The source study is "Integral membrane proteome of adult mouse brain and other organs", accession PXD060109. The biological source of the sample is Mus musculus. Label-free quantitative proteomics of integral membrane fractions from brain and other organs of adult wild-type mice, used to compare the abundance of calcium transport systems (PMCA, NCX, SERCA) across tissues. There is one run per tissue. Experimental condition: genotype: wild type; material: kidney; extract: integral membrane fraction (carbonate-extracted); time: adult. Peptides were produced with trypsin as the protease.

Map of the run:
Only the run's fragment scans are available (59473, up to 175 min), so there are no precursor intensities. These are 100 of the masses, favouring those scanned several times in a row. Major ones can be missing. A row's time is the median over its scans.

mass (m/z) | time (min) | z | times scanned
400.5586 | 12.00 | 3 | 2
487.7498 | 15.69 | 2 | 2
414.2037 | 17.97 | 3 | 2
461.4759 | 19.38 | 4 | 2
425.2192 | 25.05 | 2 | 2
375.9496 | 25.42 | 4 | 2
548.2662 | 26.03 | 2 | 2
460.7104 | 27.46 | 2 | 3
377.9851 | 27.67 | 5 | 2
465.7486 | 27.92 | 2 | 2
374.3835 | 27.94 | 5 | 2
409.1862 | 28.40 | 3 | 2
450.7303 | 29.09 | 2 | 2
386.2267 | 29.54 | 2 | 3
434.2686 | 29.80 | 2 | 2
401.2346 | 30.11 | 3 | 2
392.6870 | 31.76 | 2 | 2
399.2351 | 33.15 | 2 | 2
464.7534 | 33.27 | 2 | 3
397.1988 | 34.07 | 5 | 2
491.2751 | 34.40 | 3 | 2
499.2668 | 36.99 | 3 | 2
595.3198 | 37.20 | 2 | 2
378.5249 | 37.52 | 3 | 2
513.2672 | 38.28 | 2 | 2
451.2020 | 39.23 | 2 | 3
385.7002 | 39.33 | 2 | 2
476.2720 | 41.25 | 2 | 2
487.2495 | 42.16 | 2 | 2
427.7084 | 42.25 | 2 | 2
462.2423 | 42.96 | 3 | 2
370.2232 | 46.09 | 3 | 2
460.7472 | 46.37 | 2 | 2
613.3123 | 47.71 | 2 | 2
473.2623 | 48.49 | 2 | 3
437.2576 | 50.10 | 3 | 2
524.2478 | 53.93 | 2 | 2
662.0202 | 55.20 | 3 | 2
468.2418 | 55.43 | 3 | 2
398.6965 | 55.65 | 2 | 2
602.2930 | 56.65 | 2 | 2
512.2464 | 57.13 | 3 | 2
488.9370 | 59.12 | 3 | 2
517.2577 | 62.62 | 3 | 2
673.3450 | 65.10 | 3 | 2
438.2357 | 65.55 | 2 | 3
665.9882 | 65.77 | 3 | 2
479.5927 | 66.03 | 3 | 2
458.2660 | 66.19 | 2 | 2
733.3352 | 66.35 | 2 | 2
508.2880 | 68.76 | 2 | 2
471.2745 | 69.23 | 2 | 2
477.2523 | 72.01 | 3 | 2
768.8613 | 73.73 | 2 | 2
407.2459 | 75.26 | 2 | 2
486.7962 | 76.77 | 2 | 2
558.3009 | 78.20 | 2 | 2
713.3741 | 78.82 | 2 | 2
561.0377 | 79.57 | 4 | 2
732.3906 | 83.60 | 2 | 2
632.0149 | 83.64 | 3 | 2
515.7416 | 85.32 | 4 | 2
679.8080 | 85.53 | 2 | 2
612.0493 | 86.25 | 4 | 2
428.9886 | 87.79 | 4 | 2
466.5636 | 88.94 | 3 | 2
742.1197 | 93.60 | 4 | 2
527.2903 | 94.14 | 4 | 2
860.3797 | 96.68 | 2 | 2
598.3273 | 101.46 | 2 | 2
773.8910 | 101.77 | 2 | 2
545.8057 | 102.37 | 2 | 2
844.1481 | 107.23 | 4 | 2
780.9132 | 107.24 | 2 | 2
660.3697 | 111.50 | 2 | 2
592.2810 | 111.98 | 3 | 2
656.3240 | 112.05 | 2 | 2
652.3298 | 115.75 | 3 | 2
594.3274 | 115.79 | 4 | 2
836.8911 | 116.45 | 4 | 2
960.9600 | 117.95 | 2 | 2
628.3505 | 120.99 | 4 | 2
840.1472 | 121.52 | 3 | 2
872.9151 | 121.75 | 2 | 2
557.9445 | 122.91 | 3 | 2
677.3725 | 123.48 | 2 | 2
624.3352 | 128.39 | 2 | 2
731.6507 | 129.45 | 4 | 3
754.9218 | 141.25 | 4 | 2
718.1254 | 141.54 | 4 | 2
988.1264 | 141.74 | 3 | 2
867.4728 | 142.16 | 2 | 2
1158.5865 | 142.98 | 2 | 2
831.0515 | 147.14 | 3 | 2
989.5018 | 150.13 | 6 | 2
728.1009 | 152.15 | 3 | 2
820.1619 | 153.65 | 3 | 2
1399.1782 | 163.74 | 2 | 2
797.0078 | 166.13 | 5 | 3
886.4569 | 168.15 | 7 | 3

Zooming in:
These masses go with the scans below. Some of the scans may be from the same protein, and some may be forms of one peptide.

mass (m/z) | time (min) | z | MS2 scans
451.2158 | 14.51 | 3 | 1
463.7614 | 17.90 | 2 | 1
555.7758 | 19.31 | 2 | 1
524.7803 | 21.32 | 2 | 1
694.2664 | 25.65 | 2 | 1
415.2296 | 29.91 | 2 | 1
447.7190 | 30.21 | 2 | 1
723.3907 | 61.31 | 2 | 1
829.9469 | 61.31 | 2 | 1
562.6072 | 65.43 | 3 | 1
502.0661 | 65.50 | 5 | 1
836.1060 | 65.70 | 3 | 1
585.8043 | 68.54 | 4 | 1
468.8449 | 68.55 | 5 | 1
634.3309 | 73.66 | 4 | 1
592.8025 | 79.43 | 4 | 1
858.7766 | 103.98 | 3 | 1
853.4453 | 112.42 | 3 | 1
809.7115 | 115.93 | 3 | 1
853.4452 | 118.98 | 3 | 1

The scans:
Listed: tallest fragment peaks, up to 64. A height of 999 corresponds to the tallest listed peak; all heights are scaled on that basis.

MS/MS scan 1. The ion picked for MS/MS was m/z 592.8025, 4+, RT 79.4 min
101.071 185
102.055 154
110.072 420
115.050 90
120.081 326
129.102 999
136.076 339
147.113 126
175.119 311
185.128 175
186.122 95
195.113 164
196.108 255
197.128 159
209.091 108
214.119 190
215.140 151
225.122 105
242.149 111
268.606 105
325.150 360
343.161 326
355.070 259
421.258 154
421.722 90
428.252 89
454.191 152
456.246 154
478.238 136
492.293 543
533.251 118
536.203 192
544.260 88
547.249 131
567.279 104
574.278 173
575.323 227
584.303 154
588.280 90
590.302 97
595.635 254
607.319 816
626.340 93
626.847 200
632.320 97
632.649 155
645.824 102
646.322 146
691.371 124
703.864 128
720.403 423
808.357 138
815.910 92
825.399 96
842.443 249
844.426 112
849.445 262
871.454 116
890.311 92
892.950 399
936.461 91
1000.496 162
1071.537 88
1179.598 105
Assigned peaks:
175.119  y1 +R
421.258  y3 +FV
492.293  y4 +A
607.319  y5 +D
720.403  y6 +I
849.445  y7 +E
1179.598  y10 +SDK
590.302  y10(2+)
703.864  y12(2+) +VQ
815.910  y14(2+) +SH
844.426  y15(2+) +G
892.950  y16(2+) +P
595.635  y16(3+)
214.119  b2 +(fo)-GK
343.161  b3 +E
456.246  b4 +L
584.303  b5 +Q
645.824  y11-NH3(2+)
196.108  b2-H2O
325.150  b3-H2O
567.279  b5-NH3
186.122  a2
428.252  a4
242.149  int(LQ)
478.238  int(PGSHV)
101.071  imm(Q)
102.055  imm(E)
110.072  imm(H)
120.081  imm(F)
646.322  y11-NH3(2+) isotope
Sequence: (fo)-GKELQPGSHVQSDKEIDAFVR
Est. probability: 75%
Competing matches: GK(fo)ELQPGSHVQSDKEIDAFVR - 5%

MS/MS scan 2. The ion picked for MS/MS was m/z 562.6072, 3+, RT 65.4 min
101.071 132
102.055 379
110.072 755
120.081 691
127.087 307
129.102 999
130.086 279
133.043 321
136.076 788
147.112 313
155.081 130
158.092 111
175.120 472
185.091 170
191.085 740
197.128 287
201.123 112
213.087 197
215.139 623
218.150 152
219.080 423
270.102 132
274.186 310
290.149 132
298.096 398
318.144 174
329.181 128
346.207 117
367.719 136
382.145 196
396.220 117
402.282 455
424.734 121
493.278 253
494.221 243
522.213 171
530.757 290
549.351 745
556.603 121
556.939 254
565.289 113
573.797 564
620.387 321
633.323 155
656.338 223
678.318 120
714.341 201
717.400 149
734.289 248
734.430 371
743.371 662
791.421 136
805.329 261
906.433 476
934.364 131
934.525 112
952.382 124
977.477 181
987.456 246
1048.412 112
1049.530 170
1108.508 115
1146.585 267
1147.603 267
Assigned peaks: no ion series assigned
Sequence: no peptide assigned
Seems to contain ions of: M(ox)AYSYFQAK (2+, m/z 562.76): y1 147.112, y2 218.150, b2 219.080, y3 346.207, b3 382.145, y4 493.278, y5 656.338, y6 743.371, y7 906.433, y8 977.477

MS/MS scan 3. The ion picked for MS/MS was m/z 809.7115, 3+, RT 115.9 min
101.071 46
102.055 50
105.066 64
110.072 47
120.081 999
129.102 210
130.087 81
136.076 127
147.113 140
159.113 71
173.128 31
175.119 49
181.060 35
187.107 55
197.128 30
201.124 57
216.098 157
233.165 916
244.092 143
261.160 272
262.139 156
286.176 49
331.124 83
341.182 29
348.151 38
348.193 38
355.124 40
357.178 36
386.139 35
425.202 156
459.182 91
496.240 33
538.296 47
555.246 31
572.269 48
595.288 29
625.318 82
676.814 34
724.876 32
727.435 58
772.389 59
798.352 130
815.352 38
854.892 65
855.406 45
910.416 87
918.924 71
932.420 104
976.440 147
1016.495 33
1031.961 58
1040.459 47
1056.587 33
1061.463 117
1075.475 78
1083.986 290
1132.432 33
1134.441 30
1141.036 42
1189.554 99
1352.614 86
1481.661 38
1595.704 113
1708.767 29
Assigned peaks:
147.113  y1 +K
262.139  y2 +D
425.202  y3 +Y
625.318  y5 +SL
772.389  y6 +F
932.420  y7 +C(cam)
1061.463  y8 +E
1189.554  y9 +K
595.288  y9(2+)
1352.614  y10 +Y
676.814  y10(2+)
1481.661  y11 +E
1595.704  y12 +N
798.352  y12(2+)
1708.767  y13 +I
854.892  y13(2+)
918.924  y14(2+) +Q
976.440  y15(2+) +D
1040.459  y16(2+) +Q
1083.986  y17(2+) +S
261.160  b2 +FL
348.193  b3 +S
129.102  y1-H2O
130.087  y1-NH3
910.416  y14-NH3(2+)
1031.961  y16-NH3(2+)
1075.475  y17-NH3(2+)
233.165  a2
173.128  int(LS-CO)
201.124  int(LS)
216.098  int(SQ)
244.092  int(QD)
331.124  int(SQD)
357.178  int(DQI)
459.182  int(SQDQ)
101.071  imm(Q)
102.055  imm(E)
120.081  imm(F)
136.076  imm(Y)
Sequence: FLSQDQINEYKEC(cam)FSLYDK
Est. probability: 99%

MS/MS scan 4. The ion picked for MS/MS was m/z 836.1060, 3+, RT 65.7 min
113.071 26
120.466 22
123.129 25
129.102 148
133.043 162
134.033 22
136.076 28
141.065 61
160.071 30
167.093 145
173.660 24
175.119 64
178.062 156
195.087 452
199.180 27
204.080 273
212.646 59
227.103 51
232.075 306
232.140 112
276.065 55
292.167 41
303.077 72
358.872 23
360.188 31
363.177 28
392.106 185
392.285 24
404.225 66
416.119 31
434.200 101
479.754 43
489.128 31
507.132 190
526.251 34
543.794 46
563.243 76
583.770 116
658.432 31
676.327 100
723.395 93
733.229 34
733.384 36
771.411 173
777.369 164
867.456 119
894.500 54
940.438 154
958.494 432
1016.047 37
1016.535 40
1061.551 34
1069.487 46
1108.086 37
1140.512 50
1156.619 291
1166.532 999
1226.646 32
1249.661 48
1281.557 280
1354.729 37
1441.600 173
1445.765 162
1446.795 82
Assigned peaks:
175.119  y1 +R
404.225  y3 +TQ
733.384  y6 +TLD
958.494  y8 +PQ
479.754  y8(2+)
543.794  y9(2+) +K
1249.661  y10 +Y
1445.765  y12 +PV
723.395  y12(2+)
1016.047  y17(2+)
1108.086  y19(2+) +AL
1156.619  y20(2+) +P
771.411  y20(3+)
195.087  b2 +GH
363.177  b4 +PA
1061.551  b10
167.093  a2
526.251  int(PALED)
136.076  imm(Y)
Sequence: GHPALEDKNVPVYKPQTLDTQR
Est. probability: 99%

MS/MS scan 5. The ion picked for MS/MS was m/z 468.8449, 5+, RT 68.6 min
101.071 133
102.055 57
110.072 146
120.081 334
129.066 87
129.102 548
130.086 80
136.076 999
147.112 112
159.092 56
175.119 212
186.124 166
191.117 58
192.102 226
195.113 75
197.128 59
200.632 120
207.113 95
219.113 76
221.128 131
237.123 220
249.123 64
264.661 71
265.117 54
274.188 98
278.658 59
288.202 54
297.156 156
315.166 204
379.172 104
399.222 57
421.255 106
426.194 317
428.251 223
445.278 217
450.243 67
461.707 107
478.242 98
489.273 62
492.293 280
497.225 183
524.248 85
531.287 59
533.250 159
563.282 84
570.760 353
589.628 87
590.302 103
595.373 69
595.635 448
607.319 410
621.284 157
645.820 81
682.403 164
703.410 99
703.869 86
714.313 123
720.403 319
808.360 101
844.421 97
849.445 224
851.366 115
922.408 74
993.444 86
Assigned peaks:
175.119  y1 +R
274.188  y2 +V
421.255  y3 +F
492.293  y4 +A
607.319  y5 +D
720.403  y6 +I
849.445  y7 +E
489.273  y8(2+) +K
590.302  y10(2+) +SD
703.869  y12(2+) +VQ
844.421  y15(2+) +GSH
563.282  y15(3+)
595.635  y16(3+) +P
186.124  b2 +GK
315.166  b3 +E
428.251  b4 +L
278.658  b5(2+) +Q
645.820  y11-NH3(2+)
297.156  b3-H2O
379.172  int(PGSH)
478.242  int(PGSHV)
101.071  imm(Q)
102.055  imm(E)
110.072  imm(H)
120.081  imm(F)
Sequence: GKELQPGSHVQSDKEIDAFVR
Est. probability: 99%
Apparently also in the isolation window: YTFAAHMDGTYK (3+, m/z 468.88): y1 147.112, b2 265.117, y6 714.313, y7 851.366, y8 922.408, y9 993.444

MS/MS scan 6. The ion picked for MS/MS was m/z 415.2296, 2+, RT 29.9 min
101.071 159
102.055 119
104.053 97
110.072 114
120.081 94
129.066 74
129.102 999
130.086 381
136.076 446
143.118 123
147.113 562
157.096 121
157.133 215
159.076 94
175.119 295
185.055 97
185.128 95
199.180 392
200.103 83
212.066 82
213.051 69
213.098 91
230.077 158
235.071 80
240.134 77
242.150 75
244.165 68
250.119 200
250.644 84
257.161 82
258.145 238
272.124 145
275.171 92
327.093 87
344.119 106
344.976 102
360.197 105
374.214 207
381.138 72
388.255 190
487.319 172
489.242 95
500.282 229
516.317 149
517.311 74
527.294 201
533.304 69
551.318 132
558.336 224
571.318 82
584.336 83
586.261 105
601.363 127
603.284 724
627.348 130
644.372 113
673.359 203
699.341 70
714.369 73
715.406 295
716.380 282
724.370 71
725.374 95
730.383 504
Assigned peaks:
175.119  y1 +R
374.214  y3 +AQ
558.336  y5 +AI
673.359  y6 +D
730.383  y7 +G
157.096  b2 +VG
272.124  b3 +D
129.102  a2
101.071  imm(Q)
Sequence: VGDAIAQR
Est. probability: 95%

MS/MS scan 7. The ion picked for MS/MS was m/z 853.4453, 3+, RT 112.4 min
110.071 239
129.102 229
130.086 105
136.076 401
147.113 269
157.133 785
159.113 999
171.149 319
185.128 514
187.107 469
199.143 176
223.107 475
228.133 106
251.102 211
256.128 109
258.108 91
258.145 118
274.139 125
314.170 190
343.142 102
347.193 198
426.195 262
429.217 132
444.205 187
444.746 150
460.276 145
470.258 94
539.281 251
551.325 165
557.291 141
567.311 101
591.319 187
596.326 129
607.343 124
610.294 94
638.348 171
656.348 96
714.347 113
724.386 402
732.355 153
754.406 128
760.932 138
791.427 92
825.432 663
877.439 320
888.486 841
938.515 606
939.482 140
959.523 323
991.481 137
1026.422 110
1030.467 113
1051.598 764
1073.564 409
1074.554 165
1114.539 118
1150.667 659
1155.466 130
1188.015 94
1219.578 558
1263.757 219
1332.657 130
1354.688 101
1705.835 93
Assigned peaks:
147.113  y1 +K
347.193  y3 +AE
460.276  y4 +I
591.319  y5 +M
791.427  y7 +TV
888.486  y8 +P
444.746  y8(2+)
959.523  y9 +A
1073.564  y10 +N
199.143  b2 +VV
314.170  b3 +D
732.355  b7
129.102  y1-H2O
130.086  y1-NH3
258.145  y2-H2O
567.311  b6-H2O
714.347  b7-H2O
171.149  a2
429.217  int(PTVM)
470.258  int(PSVVS)
Sequence: VVDASIM(ox)PSVVSGNLNAPTVMIAEK
Est. probability: 90%
Apparently also in the isolation window: SVAGEIVLITGAGHGIGR (2+, m/z 853.98): b2 187.107, b5 444.205, b6 557.291, y6 596.326, y8 724.386, y9 825.432, y10 938.515, y11 1051.598, y12 1150.667, y13 1263.757

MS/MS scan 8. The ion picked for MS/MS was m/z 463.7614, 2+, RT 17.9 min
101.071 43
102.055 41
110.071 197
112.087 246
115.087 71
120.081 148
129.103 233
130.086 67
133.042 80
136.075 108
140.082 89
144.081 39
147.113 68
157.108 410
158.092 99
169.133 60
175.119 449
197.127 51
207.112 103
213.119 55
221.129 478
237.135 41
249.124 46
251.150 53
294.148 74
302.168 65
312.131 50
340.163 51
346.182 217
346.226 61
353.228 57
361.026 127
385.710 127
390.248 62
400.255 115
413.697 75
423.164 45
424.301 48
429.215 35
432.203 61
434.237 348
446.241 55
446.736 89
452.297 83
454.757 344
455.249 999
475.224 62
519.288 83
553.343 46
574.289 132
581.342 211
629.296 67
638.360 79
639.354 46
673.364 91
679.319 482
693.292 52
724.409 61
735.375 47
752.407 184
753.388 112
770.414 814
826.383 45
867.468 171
Assigned peaks:
175.119  y1 +R
346.182  y3 +GN
475.224  y4 +E
574.289  y5 +V
673.364  y6 +V
770.414  y7 +P
385.710  y7(2+)
353.228  b3 +RPV
452.297  b4 +V
581.342  b5 +E
638.360  b6 +G
752.407  b7 +N
157.108  y1-H2O
158.092  y1-NH3
753.388  y7-NH3
237.135  b2-NH3
735.375  b7-NH3
424.301  a4
553.343  a5
724.409  a7
454.757  p-H2O(2+)
455.249  p-NH3(2+)
169.133  int(PV-CO)
197.127  int(PV)
102.055  imm(E)
112.087  imm(R-NH3)
Sequence: RPVVEGNR
Est. probability: 99%
Apparently also in the isolation window: TFC(cam)ESKR (2+, m/z 464.22): b2 249.124, y3 390.248, y4 519.288, y5 679.319, y6 826.383

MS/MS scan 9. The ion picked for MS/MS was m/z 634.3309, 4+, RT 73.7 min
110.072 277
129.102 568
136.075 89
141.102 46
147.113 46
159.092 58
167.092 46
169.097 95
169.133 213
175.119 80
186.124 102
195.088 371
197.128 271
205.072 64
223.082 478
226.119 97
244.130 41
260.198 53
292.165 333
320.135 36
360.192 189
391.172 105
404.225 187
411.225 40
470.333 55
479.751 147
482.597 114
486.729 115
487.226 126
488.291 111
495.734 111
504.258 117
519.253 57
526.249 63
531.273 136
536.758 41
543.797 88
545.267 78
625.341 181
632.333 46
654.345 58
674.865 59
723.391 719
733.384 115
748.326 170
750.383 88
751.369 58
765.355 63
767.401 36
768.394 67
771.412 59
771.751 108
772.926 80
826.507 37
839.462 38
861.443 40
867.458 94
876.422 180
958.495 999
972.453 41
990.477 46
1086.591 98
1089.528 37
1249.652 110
Against scan 4, this peptide measures about 28.00 Da heavier. Shared peaks include scan 4's y3, y6, y8, y8(2+), y9(2+), y10, y12(2+) and y20(3+). Moved by the same mass: that scan's b2 to 223.082, b4 to 391.172, b10 to 1089.528.
Assigned peaks:
175.119  y1 +R
404.225  y3 +TQ
519.253  y4 +D
632.333  y5 +L
733.384  y6 +T
861.443  y7 +Q
958.495  y8 +P
479.751  y8(2+)
1086.591  y9 +K
543.797  y9(2+)
1249.652  y10 +Y
674.865  y11(2+) +V
723.391  y12(2+) +P
482.597  y12(3+)
772.926  y13(2+) +V
771.412  y20(3+)
223.082  b2 +(fo)-GH
320.135  b3 +P
391.172  b4 +A
504.258  b5 +L
748.326  b7 +ED
876.422  b8 +K
495.734  b9(2+) +N
1089.528  b10 +V
545.267  b10(2+)
205.072  b2-H2O
972.453  b9-H2O
486.729  b9-H2O(2+)
487.226  b9-NH3(2+)
536.758  b10-NH3(2+)
195.088  a2
141.102  int(PA-CO)
169.097  int(PA)
169.133  int(VP-CO)
197.128  int(VP)
226.119  int(PQ)
244.130  int(DK)
292.165  int(YK)
360.192  int(PVY)
411.225  int(PALE)
526.249  int(PALED)
654.345  int(PALEDK)
110.072  imm(H)
136.075  imm(Y)
771.751  y20(3+) isotope
Sequence: (fo)-GHPALEDKNVPVYKPQTLDTQR
Est. probability: 85%

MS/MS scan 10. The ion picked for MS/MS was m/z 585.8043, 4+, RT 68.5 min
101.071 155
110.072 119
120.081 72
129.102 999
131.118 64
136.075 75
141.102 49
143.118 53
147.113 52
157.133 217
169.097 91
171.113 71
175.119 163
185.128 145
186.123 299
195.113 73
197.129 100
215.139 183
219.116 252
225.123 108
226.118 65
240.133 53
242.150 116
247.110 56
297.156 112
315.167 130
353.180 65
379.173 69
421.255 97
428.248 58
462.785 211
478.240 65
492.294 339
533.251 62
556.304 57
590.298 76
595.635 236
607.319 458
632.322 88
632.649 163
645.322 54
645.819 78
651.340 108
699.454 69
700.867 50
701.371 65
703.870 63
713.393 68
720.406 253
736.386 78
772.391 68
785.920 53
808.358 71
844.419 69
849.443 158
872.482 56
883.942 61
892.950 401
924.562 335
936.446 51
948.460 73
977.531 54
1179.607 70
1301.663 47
The same neutral mass as scan 5, at another charge and at about the same time. Shared peaks include scan 5's y4, y5, y6, y7, y10(2+), y12(2+), y15(2+) and y16(3+).
Assigned peaks:
175.119  y1 +R
421.255  y3 +FV
492.294  y4 +A
607.319  y5 +D
720.406  y6 +I
849.443  y7 +E
977.531  y8 +K
1179.607  y10 +SD
590.298  y10(2+)
703.870  y12(2+) +VQ
772.391  y13(2+) +H
844.419  y15(2+) +GS
892.950  y16(2+) +P
595.635  y16(3+)
186.123  b2 +GK
315.167  b3 +E
428.248  b4 +L
556.304  b5 +Q
645.322  y11-H2O(2+)
645.819  y11-NH3(2+)
883.942  y16-H2O(2+)
948.460  y17-NH3(2+)
169.097  b2-NH3
297.156  b3-H2O
226.118  int(QP)
242.150  int(LQ)
379.173  int(PGSH)
478.240  int(PGSHV)
101.071  imm(Q)
110.072  imm(H)
120.081  imm(F)
Sequence: GKELQPGSHVQSDKEIDAFVR
Est. probability: 99%

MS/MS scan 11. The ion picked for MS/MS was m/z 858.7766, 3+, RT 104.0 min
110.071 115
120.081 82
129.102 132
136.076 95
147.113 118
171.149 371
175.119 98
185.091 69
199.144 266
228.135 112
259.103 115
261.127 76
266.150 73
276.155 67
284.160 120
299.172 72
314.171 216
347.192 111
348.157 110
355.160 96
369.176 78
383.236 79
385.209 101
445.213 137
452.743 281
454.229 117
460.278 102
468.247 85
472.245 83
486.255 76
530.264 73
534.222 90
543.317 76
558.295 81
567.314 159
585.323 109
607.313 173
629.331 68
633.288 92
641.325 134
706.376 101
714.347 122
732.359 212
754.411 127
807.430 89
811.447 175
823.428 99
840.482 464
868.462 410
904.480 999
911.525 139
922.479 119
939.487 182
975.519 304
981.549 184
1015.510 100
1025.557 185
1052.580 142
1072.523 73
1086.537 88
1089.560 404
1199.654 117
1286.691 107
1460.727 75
Relative to scan 7, this peptide measures about 15.99 Da heavier. Shared peaks include scan 7's b2, b3, b7, y1, y3 and y4. Moved by the same mass, divided by the ion's charge: that scan's y5 to 607.313, y7 to 807.430, y8 to 904.480, y8(2+) to 452.743, y9 to 975.519.
Assigned peaks:
147.113  y1 +K
276.155  y2 +E
347.192  y3 +A
460.278  y4 +I
607.313  y5 +M(ox)
706.376  y6 +V
807.430  y7 +T
904.480  y8 +P
452.743  y8(2+)
975.519  y9 +A
1089.560  y10 +N
1460.727  y14
199.144  b2 +VV
314.171  b3 +D
385.209  b4 +A
472.245  b5 +S
585.323  b6 +I
732.359  b7 +M(ox)
1015.510  b10 +PSV
129.102  y1-H2O
543.317  y5-CH4SO
840.482  y8-CH4SO
911.525  y9-CH4SO
1025.557  y10-CH4SO
1072.523  y10-NH3
454.229  b5-H2O
567.314  b6-H2O
714.347  b7-H2O
171.149  a2
185.091  int(PS)
228.135  int(NL)
259.103  int(SGN)
261.127  int(IM(ox))
266.150  int(PSV-H2O)
284.160  int(PSV)
299.172  int(LNA)
348.157  int(SIM(ox))
445.213  int(SIM(ox)P)
558.295  int(PTVM(ox)I)
629.331  int(PTVM(ox)IA)
Sequence: VVDASIM(ox)PSVVSGNLNAPTVM(ox)IAEK
Est. probability: 99%

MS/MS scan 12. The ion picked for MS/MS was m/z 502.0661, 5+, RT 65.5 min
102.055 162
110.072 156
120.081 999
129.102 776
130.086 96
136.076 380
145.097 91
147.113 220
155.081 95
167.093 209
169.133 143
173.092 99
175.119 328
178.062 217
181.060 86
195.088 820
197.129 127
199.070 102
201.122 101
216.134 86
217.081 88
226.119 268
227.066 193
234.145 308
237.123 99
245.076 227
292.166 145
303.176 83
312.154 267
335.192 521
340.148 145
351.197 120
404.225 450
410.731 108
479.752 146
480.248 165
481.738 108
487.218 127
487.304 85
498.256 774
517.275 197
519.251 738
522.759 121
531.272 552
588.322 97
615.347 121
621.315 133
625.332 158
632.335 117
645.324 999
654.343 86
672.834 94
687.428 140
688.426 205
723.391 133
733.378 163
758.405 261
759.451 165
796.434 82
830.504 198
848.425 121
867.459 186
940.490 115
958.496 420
The same neutral mass as scan 4, in a different charge state and at about the same time. Shared peaks include scan 4's b2, y1, y3, y6, y8, y8(2+) and y12(2+).
Assigned peaks:
175.119  y1 +R
303.176  y2 +Q
404.225  y3 +T
519.251  y4 +D
632.335  y5 +L
733.378  y6 +T
958.496  y8 +PQ
479.752  y8(2+)
625.332  y10(2+) +YK
723.391  y12(2+) +PV
195.088  b2 +GH
848.425  b8
481.738  b9(2+) +N
531.272  b10(2+) +V
940.490  y8-H2O
522.759  b10-NH3(2+)
167.093  a2
487.218  int(EDKN)
517.275  int(YKPQ)
654.343  int(PALEDK)
102.055  imm(E)
110.072  imm(H)
136.076  imm(Y)
Sequence: GHPALEDKNVPVYKPQTLDTQR
Est. probability: 99%
Apparently also in the isolation window: EDIFYTSK (2+, m/z 501.74): y1 147.113, y2 234.145, b2 245.076, y3 335.192, y4 498.256, y5 645.324, y6 758.405

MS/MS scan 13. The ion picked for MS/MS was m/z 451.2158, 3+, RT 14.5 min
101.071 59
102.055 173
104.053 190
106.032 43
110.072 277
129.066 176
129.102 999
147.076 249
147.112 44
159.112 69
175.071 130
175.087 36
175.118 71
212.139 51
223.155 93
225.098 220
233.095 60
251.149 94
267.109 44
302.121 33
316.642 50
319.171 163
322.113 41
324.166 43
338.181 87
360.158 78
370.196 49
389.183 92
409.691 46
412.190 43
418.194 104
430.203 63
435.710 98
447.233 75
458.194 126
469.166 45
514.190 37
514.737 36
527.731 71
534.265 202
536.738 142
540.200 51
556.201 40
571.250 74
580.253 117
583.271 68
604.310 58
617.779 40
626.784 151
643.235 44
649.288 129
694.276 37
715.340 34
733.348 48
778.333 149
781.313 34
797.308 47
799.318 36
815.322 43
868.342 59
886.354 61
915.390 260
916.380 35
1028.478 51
Assigned peaks:
175.118  y1 +R
319.171  y3 +GS
447.233  y4 +Q
534.265  y5 +S
649.288  y6 +D
778.333  y7 +E
915.390  y8 +H
458.194  y8(2+)
1028.478  y9 +I
514.737  y9(2+)
583.271  y10(2+) +H
389.183  y10(3+)
626.784  y11(2+) +S
418.194  y11(3+)
324.166  b3 +VSH
409.691  b7(2+)
430.203  y4-NH3
617.779  y11-H2O(2+)
536.738  b10-H2O(2+)
580.253  b11-H2O(2+)
159.112  a2
338.181  int(SHI)
469.166  int(HEDS)
101.071  imm(Q)
102.055  imm(E)
110.072  imm(H)
Sequence: VSHIHEDSQGSR
Est. probability: 99%

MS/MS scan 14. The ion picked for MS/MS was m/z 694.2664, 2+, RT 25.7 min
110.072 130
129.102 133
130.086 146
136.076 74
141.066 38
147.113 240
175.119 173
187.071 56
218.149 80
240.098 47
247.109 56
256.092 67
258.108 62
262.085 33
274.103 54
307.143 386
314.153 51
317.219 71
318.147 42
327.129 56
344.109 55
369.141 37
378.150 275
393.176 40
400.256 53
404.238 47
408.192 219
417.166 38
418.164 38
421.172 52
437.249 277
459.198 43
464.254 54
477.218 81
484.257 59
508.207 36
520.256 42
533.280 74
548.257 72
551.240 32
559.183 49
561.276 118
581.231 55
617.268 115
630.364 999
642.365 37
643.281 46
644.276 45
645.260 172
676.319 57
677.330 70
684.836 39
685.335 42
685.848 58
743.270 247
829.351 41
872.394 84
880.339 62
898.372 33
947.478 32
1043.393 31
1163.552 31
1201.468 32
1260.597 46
Assigned peaks:
147.113  y1 +K
307.143  y2 +C(cam)
408.192  y3 +T
559.183  y4 +C(triox)
743.270  y6 +PS
880.339  y7 +H
1043.393  y8 +Y
1201.468  y10 +SA
187.071  b2 +AD
274.103  b3 +S
508.207  b5 +AY
645.260  b6 +H
829.351  b8 +PS
129.102  y1-H2O
130.086  y1-NH3
256.092  b3-H2O
327.129  b4-H2O
617.268  a6
459.198  int(SAYH)
110.072  imm(H)
136.076  imm(Y)
Sequence: ADSAYHPSC(triox)TC(cam)K
Est. probability: 90%

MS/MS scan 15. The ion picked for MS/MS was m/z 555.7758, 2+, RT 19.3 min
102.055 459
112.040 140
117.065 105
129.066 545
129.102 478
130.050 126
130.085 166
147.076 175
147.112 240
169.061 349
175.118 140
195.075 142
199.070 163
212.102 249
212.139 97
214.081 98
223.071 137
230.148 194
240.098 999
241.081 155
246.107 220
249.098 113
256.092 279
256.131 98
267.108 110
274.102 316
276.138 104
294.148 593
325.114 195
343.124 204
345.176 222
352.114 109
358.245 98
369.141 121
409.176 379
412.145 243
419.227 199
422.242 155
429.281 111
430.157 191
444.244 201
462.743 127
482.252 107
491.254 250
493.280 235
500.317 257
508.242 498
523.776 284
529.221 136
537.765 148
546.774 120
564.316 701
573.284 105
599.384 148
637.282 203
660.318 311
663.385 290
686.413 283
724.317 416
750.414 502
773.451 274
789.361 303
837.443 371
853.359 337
Assigned peaks:
147.112  y1 +K
422.242  y3 +M(ox)K
493.280  y4 +A
564.316  y5 +A
663.385  y6 +V
750.414  y7 +S
837.443  y8 +S
419.227  y8(2+)
462.743  y9(2+) +S
491.254  y10(2+) +G
130.050  b1 +(ac)-S
274.102  b3 +GS
129.102  y1-H2O
130.085  y1-NH3
358.245  y3-CH4SO
429.281  y4-CH4SO
500.317  y5-CH4SO
599.384  y6-CH4SO
686.413  y7-CH4SO
773.451  y8-CH4SO
482.252  y10-H2O(2+)
169.061  b2-H2O
256.092  b3-H2O
343.124  b4-H2O
430.157  b5-H2O
529.221  b6-H2O
102.055  a1
246.107  a3
523.776  p-CH4SO(2+)
546.774  p-H2O(2+)
345.176  int(SSVA)
Sequence: (ac)-SGSSSVAAM(ox)KK
Est. probability: 95%

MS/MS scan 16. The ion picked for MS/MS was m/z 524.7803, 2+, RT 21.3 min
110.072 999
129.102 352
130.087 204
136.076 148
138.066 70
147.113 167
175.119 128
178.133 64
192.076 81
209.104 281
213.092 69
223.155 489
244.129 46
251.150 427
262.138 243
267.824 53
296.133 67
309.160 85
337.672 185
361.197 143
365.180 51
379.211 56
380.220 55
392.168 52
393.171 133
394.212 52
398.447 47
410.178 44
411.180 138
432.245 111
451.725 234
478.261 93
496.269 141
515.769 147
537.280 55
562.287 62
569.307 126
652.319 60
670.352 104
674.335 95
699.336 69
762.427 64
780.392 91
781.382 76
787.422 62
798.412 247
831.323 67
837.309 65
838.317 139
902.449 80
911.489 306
Assigned peaks:
147.113  y1 +K
262.138  y2 +D
432.245  y4 +GI
569.307  y5 +H
670.352  y6 +T
798.412  y7 +Q
911.489  y8 +L
251.150  b2 +HL
379.211  b3 +Q
309.160  b5(2+) +TH
674.335  b6 +G
337.672  b6(2+)
787.422  b7 +I
394.212  b7(2+)
902.449  b8 +D
451.725  b8(2+)
129.102  y1-H2O
130.087  y1-NH3
244.129  y2-H2O
780.392  y7-H2O
781.382  y7-NH3
361.197  b3-H2O
223.155  a2
515.769  p-H2O(2+)
296.133  int(THG)
110.072  imm(H)
Sequence: HLQTHGIDK
Est. probability: 99%

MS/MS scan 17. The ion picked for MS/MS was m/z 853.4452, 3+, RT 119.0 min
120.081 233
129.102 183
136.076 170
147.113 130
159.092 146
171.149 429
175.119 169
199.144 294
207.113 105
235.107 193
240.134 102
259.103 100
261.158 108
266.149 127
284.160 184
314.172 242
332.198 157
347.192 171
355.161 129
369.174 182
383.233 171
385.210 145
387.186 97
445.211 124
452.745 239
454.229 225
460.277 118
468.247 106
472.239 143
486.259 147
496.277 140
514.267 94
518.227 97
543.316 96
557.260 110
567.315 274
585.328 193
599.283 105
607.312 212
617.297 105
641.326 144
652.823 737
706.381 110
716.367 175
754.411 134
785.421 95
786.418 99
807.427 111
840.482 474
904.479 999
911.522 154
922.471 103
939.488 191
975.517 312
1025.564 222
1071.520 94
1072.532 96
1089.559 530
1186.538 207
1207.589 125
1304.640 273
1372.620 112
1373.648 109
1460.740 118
Same precursor as scan 7, but 7 min later. A modification may sit on another residue here, which would move the fragments between the two sites. Recurring here: scan 7's b2, b3, y1, y3 and y4.
Assigned peaks:
147.113  y1 +K
347.192  y3 +AE
460.277  y4 +I
607.312  y5 +M(ox)
706.381  y6 +V
807.427  y7 +T
904.479  y8 +P
452.745  y8(2+)
975.517  y9 +A
1089.559  y10 +N
1460.740  y14
199.144  b2 +VV
314.172  b3 +D
385.210  b4 +A
472.239  b5 +S
585.328  b6 +I
716.367  b7 +M
129.102  y1-H2O
543.316  y5-CH4SO
840.482  y8-CH4SO
911.522  y9-CH4SO
1025.564  y10-CH4SO
1072.532  y10-NH3
454.229  b5-H2O
567.315  b6-H2O
171.149  a2
259.103  int(SGN)
266.149  int(PSV-H2O)
284.160  int(PSV)
387.186  int(DASI)
445.211  int(PTVM(ox))
Sequence: VVDASIMPSVVSGNLNAPTVM(ox)IAEK
Est. probability: 99%

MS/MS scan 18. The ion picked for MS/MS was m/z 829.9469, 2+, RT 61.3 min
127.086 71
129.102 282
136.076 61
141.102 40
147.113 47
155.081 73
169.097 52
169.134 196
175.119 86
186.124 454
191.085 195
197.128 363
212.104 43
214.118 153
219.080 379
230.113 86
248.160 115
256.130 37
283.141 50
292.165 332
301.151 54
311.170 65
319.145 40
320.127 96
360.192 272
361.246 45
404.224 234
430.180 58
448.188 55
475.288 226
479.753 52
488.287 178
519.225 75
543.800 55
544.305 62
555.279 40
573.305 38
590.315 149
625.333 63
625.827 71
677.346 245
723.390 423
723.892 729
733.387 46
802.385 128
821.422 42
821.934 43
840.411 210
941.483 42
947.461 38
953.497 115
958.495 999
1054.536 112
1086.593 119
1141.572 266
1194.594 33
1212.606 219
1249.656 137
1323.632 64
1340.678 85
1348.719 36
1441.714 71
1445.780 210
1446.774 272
Against scan 12, the neutral mass is about 847.41 Da lighter. Shared peaks include scan 12's y1, y3, y6, y8, y8(2+), y10(2+) and y12(2+).
Assigned peaks:
175.119  y1 +R
404.224  y3 +TQ
733.387  y6 +TLD
958.495  y8 +PQ
479.753  y8(2+)
1086.593  y9 +K
543.800  y9(2+)
1249.656  y10 +Y
625.333  y10(2+)
1348.719  y11 +V
1445.780  y12 +P
723.390  y12(2+)
214.118  b2 +NV
311.170  b3 +P
573.305  b5 +VY
941.483  y8-NH3
186.124  a2
360.192  int(PVY)
488.287  int(PVYK)
555.279  int(PQTLD)
136.076  imm(Y)
544.305  y9(2+) isotope
723.892  y12(2+) isotope
1446.774  y12 isotope
Sequence: NVPVYKPQTLDTQR
Est. probability: 99%
Apparently also in the isolation window: M(ox)ATQASTLYSNNITK (2+, m/z 829.91): y1 147.113, b2 219.080, y2 248.160, b3 320.127, y3 361.246, b4 448.188, y4 475.288, b5 519.225

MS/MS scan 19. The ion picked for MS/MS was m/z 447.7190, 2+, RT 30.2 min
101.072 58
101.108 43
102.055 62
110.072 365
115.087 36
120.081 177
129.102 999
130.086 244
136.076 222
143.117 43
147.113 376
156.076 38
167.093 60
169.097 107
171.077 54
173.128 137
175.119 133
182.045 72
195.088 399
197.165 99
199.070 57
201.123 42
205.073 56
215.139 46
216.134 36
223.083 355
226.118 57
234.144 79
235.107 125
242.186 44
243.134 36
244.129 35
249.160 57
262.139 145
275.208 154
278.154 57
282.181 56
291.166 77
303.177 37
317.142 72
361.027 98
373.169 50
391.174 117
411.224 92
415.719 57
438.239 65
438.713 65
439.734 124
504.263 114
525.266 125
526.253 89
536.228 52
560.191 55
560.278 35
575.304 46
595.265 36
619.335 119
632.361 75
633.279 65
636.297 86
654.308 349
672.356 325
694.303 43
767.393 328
Assigned peaks:
147.113  y1 +K
262.139  y2 +D
575.304  y5 +ALE
672.356  y6 +P
223.083  b2 +(fo)-GH
391.174  b4 +PA
129.102  y1-H2O
130.086  y1-NH3
244.129  y2-H2O
373.169  y3-H2O
205.073  b2-H2O
195.088  a2
438.713  p-H2O(2+)
282.181  int(PAL)
411.224  int(PALE)
526.253  int(PALED)
101.108  imm(K)
102.055  imm(E)
110.072  imm(H)
Sequence: (fo)-GHPALEDK
Est. probability: 85%

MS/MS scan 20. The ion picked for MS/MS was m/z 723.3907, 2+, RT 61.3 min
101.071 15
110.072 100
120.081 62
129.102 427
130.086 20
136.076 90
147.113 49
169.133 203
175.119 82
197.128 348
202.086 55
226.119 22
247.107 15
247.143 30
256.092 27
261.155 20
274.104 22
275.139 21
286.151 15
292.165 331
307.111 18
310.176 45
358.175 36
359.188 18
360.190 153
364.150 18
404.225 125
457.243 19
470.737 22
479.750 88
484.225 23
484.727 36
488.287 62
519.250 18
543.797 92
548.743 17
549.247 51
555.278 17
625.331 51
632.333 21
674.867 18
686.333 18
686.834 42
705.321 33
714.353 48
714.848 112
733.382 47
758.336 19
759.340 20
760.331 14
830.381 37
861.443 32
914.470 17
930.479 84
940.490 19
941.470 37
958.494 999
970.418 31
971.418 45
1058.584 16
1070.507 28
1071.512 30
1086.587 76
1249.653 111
Against scan 18, the neutral mass is about 213.11 Da lighter. The peaks in common include scan 18's y3, y6, y8, y8(2+), y9, y9(2+), y10 and y10(2+). Moved by the same mass: that scan's b5 to 360.190 (b3 here).
Assigned peaks:
175.119  y1 +R
404.225  y3 +TQ
519.250  y4 +D
632.333  y5 +L
733.382  y6 +T
861.443  y7 +Q
958.494  y8 +P
479.750  y8(2+)
1086.587  y9 +K
543.797  y9(2+)
1249.653  y10 +Y
625.331  y10(2+)
674.867  y11(2+) +V
197.128  b2 +PV
360.190  b3 +Y
488.287  b4 +K
286.151  y2-NH3
940.490  y8-H2O
941.470  y8-NH3
169.133  a2
226.119  int(PQ)
292.165  int(YK)
555.278  int(PQTLD)
101.071  imm(Q)
136.076  imm(Y)
Sequence: PVYKPQTLDTQR
Est. probability: 99%

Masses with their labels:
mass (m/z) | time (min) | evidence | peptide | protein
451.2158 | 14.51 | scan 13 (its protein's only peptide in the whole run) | VSHIHEDSQGSR | Rapgef3 (rests on one peptide)
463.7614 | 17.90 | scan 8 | RPVVEGNR | Pld1
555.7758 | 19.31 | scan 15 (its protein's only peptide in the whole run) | (ac)-SGSSSVAAM(ox)KK | Gng5 (rests on one peptide)
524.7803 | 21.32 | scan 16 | HLQTHGIDK | Calml4
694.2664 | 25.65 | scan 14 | ADSAYHPSC(triox)TC(cam)K | Chdh
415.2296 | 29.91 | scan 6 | VGDAIAQR | a variant or close relative of Pld1
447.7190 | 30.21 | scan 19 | (fo)-GHPALEDK | Chdh
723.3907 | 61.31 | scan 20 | PVYKPQTLDTQR | Chdh
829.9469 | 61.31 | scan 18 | NVPVYKPQTLDTQR | Chdh
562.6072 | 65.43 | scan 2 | unknown | -
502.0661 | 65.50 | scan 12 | GHPALEDKNVPVYKPQTLDTQR | Chdh
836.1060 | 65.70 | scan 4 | GHPALEDKNVPVYKPQTLDTQR | Chdh
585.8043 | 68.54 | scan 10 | GKELQPGSHVQSDKEIDAFVR | Chdh
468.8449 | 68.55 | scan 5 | GKELQPGSHVQSDKEIDAFVR | Chdh
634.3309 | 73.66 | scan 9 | (fo)-GHPALEDKNVPVYKPQTLDTQR | Chdh
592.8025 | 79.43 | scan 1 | (fo)-GKELQPGSHVQSDKEIDAFVR (uncertain) | Chdh, if the peptide is right
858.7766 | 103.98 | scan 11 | VVDASIM(ox)PSVVSGNLNAPTVM(ox)IAEK | Chdh
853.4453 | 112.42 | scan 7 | VVDASIM(ox)PSVVSGNLNAPTVMIAEK | Chdh
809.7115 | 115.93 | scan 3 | FLSQDQINEYKEC(cam)FSLYDK | Calml4
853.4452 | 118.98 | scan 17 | VVDASIMPSVVSGNLNAPTVM(ox)IAEK | Chdh

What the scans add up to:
- Scans 3 and 16: 2 peptides of Calmodulin-like protein 4 (Calml4, Q91WQ9). These scans cover residues 4-22 and 52-60 of its 153 residues.
- Scans 4, 5, 7, 9, 10, 11, 12, 14, 17, 18, 19 and 20: 7 peptides of Choline dehydrogenase, mitochondrial (Chdh, Q8BJ64). These scans cover residues 485-505, 508-519, 544-568 and 575-596 of its 596 residues. Scan 1 may belong here too.
- Scans 6 and 8: 2 peptides of Phospholipase D1 (Pld1, Q9Z280) or of its close relatives.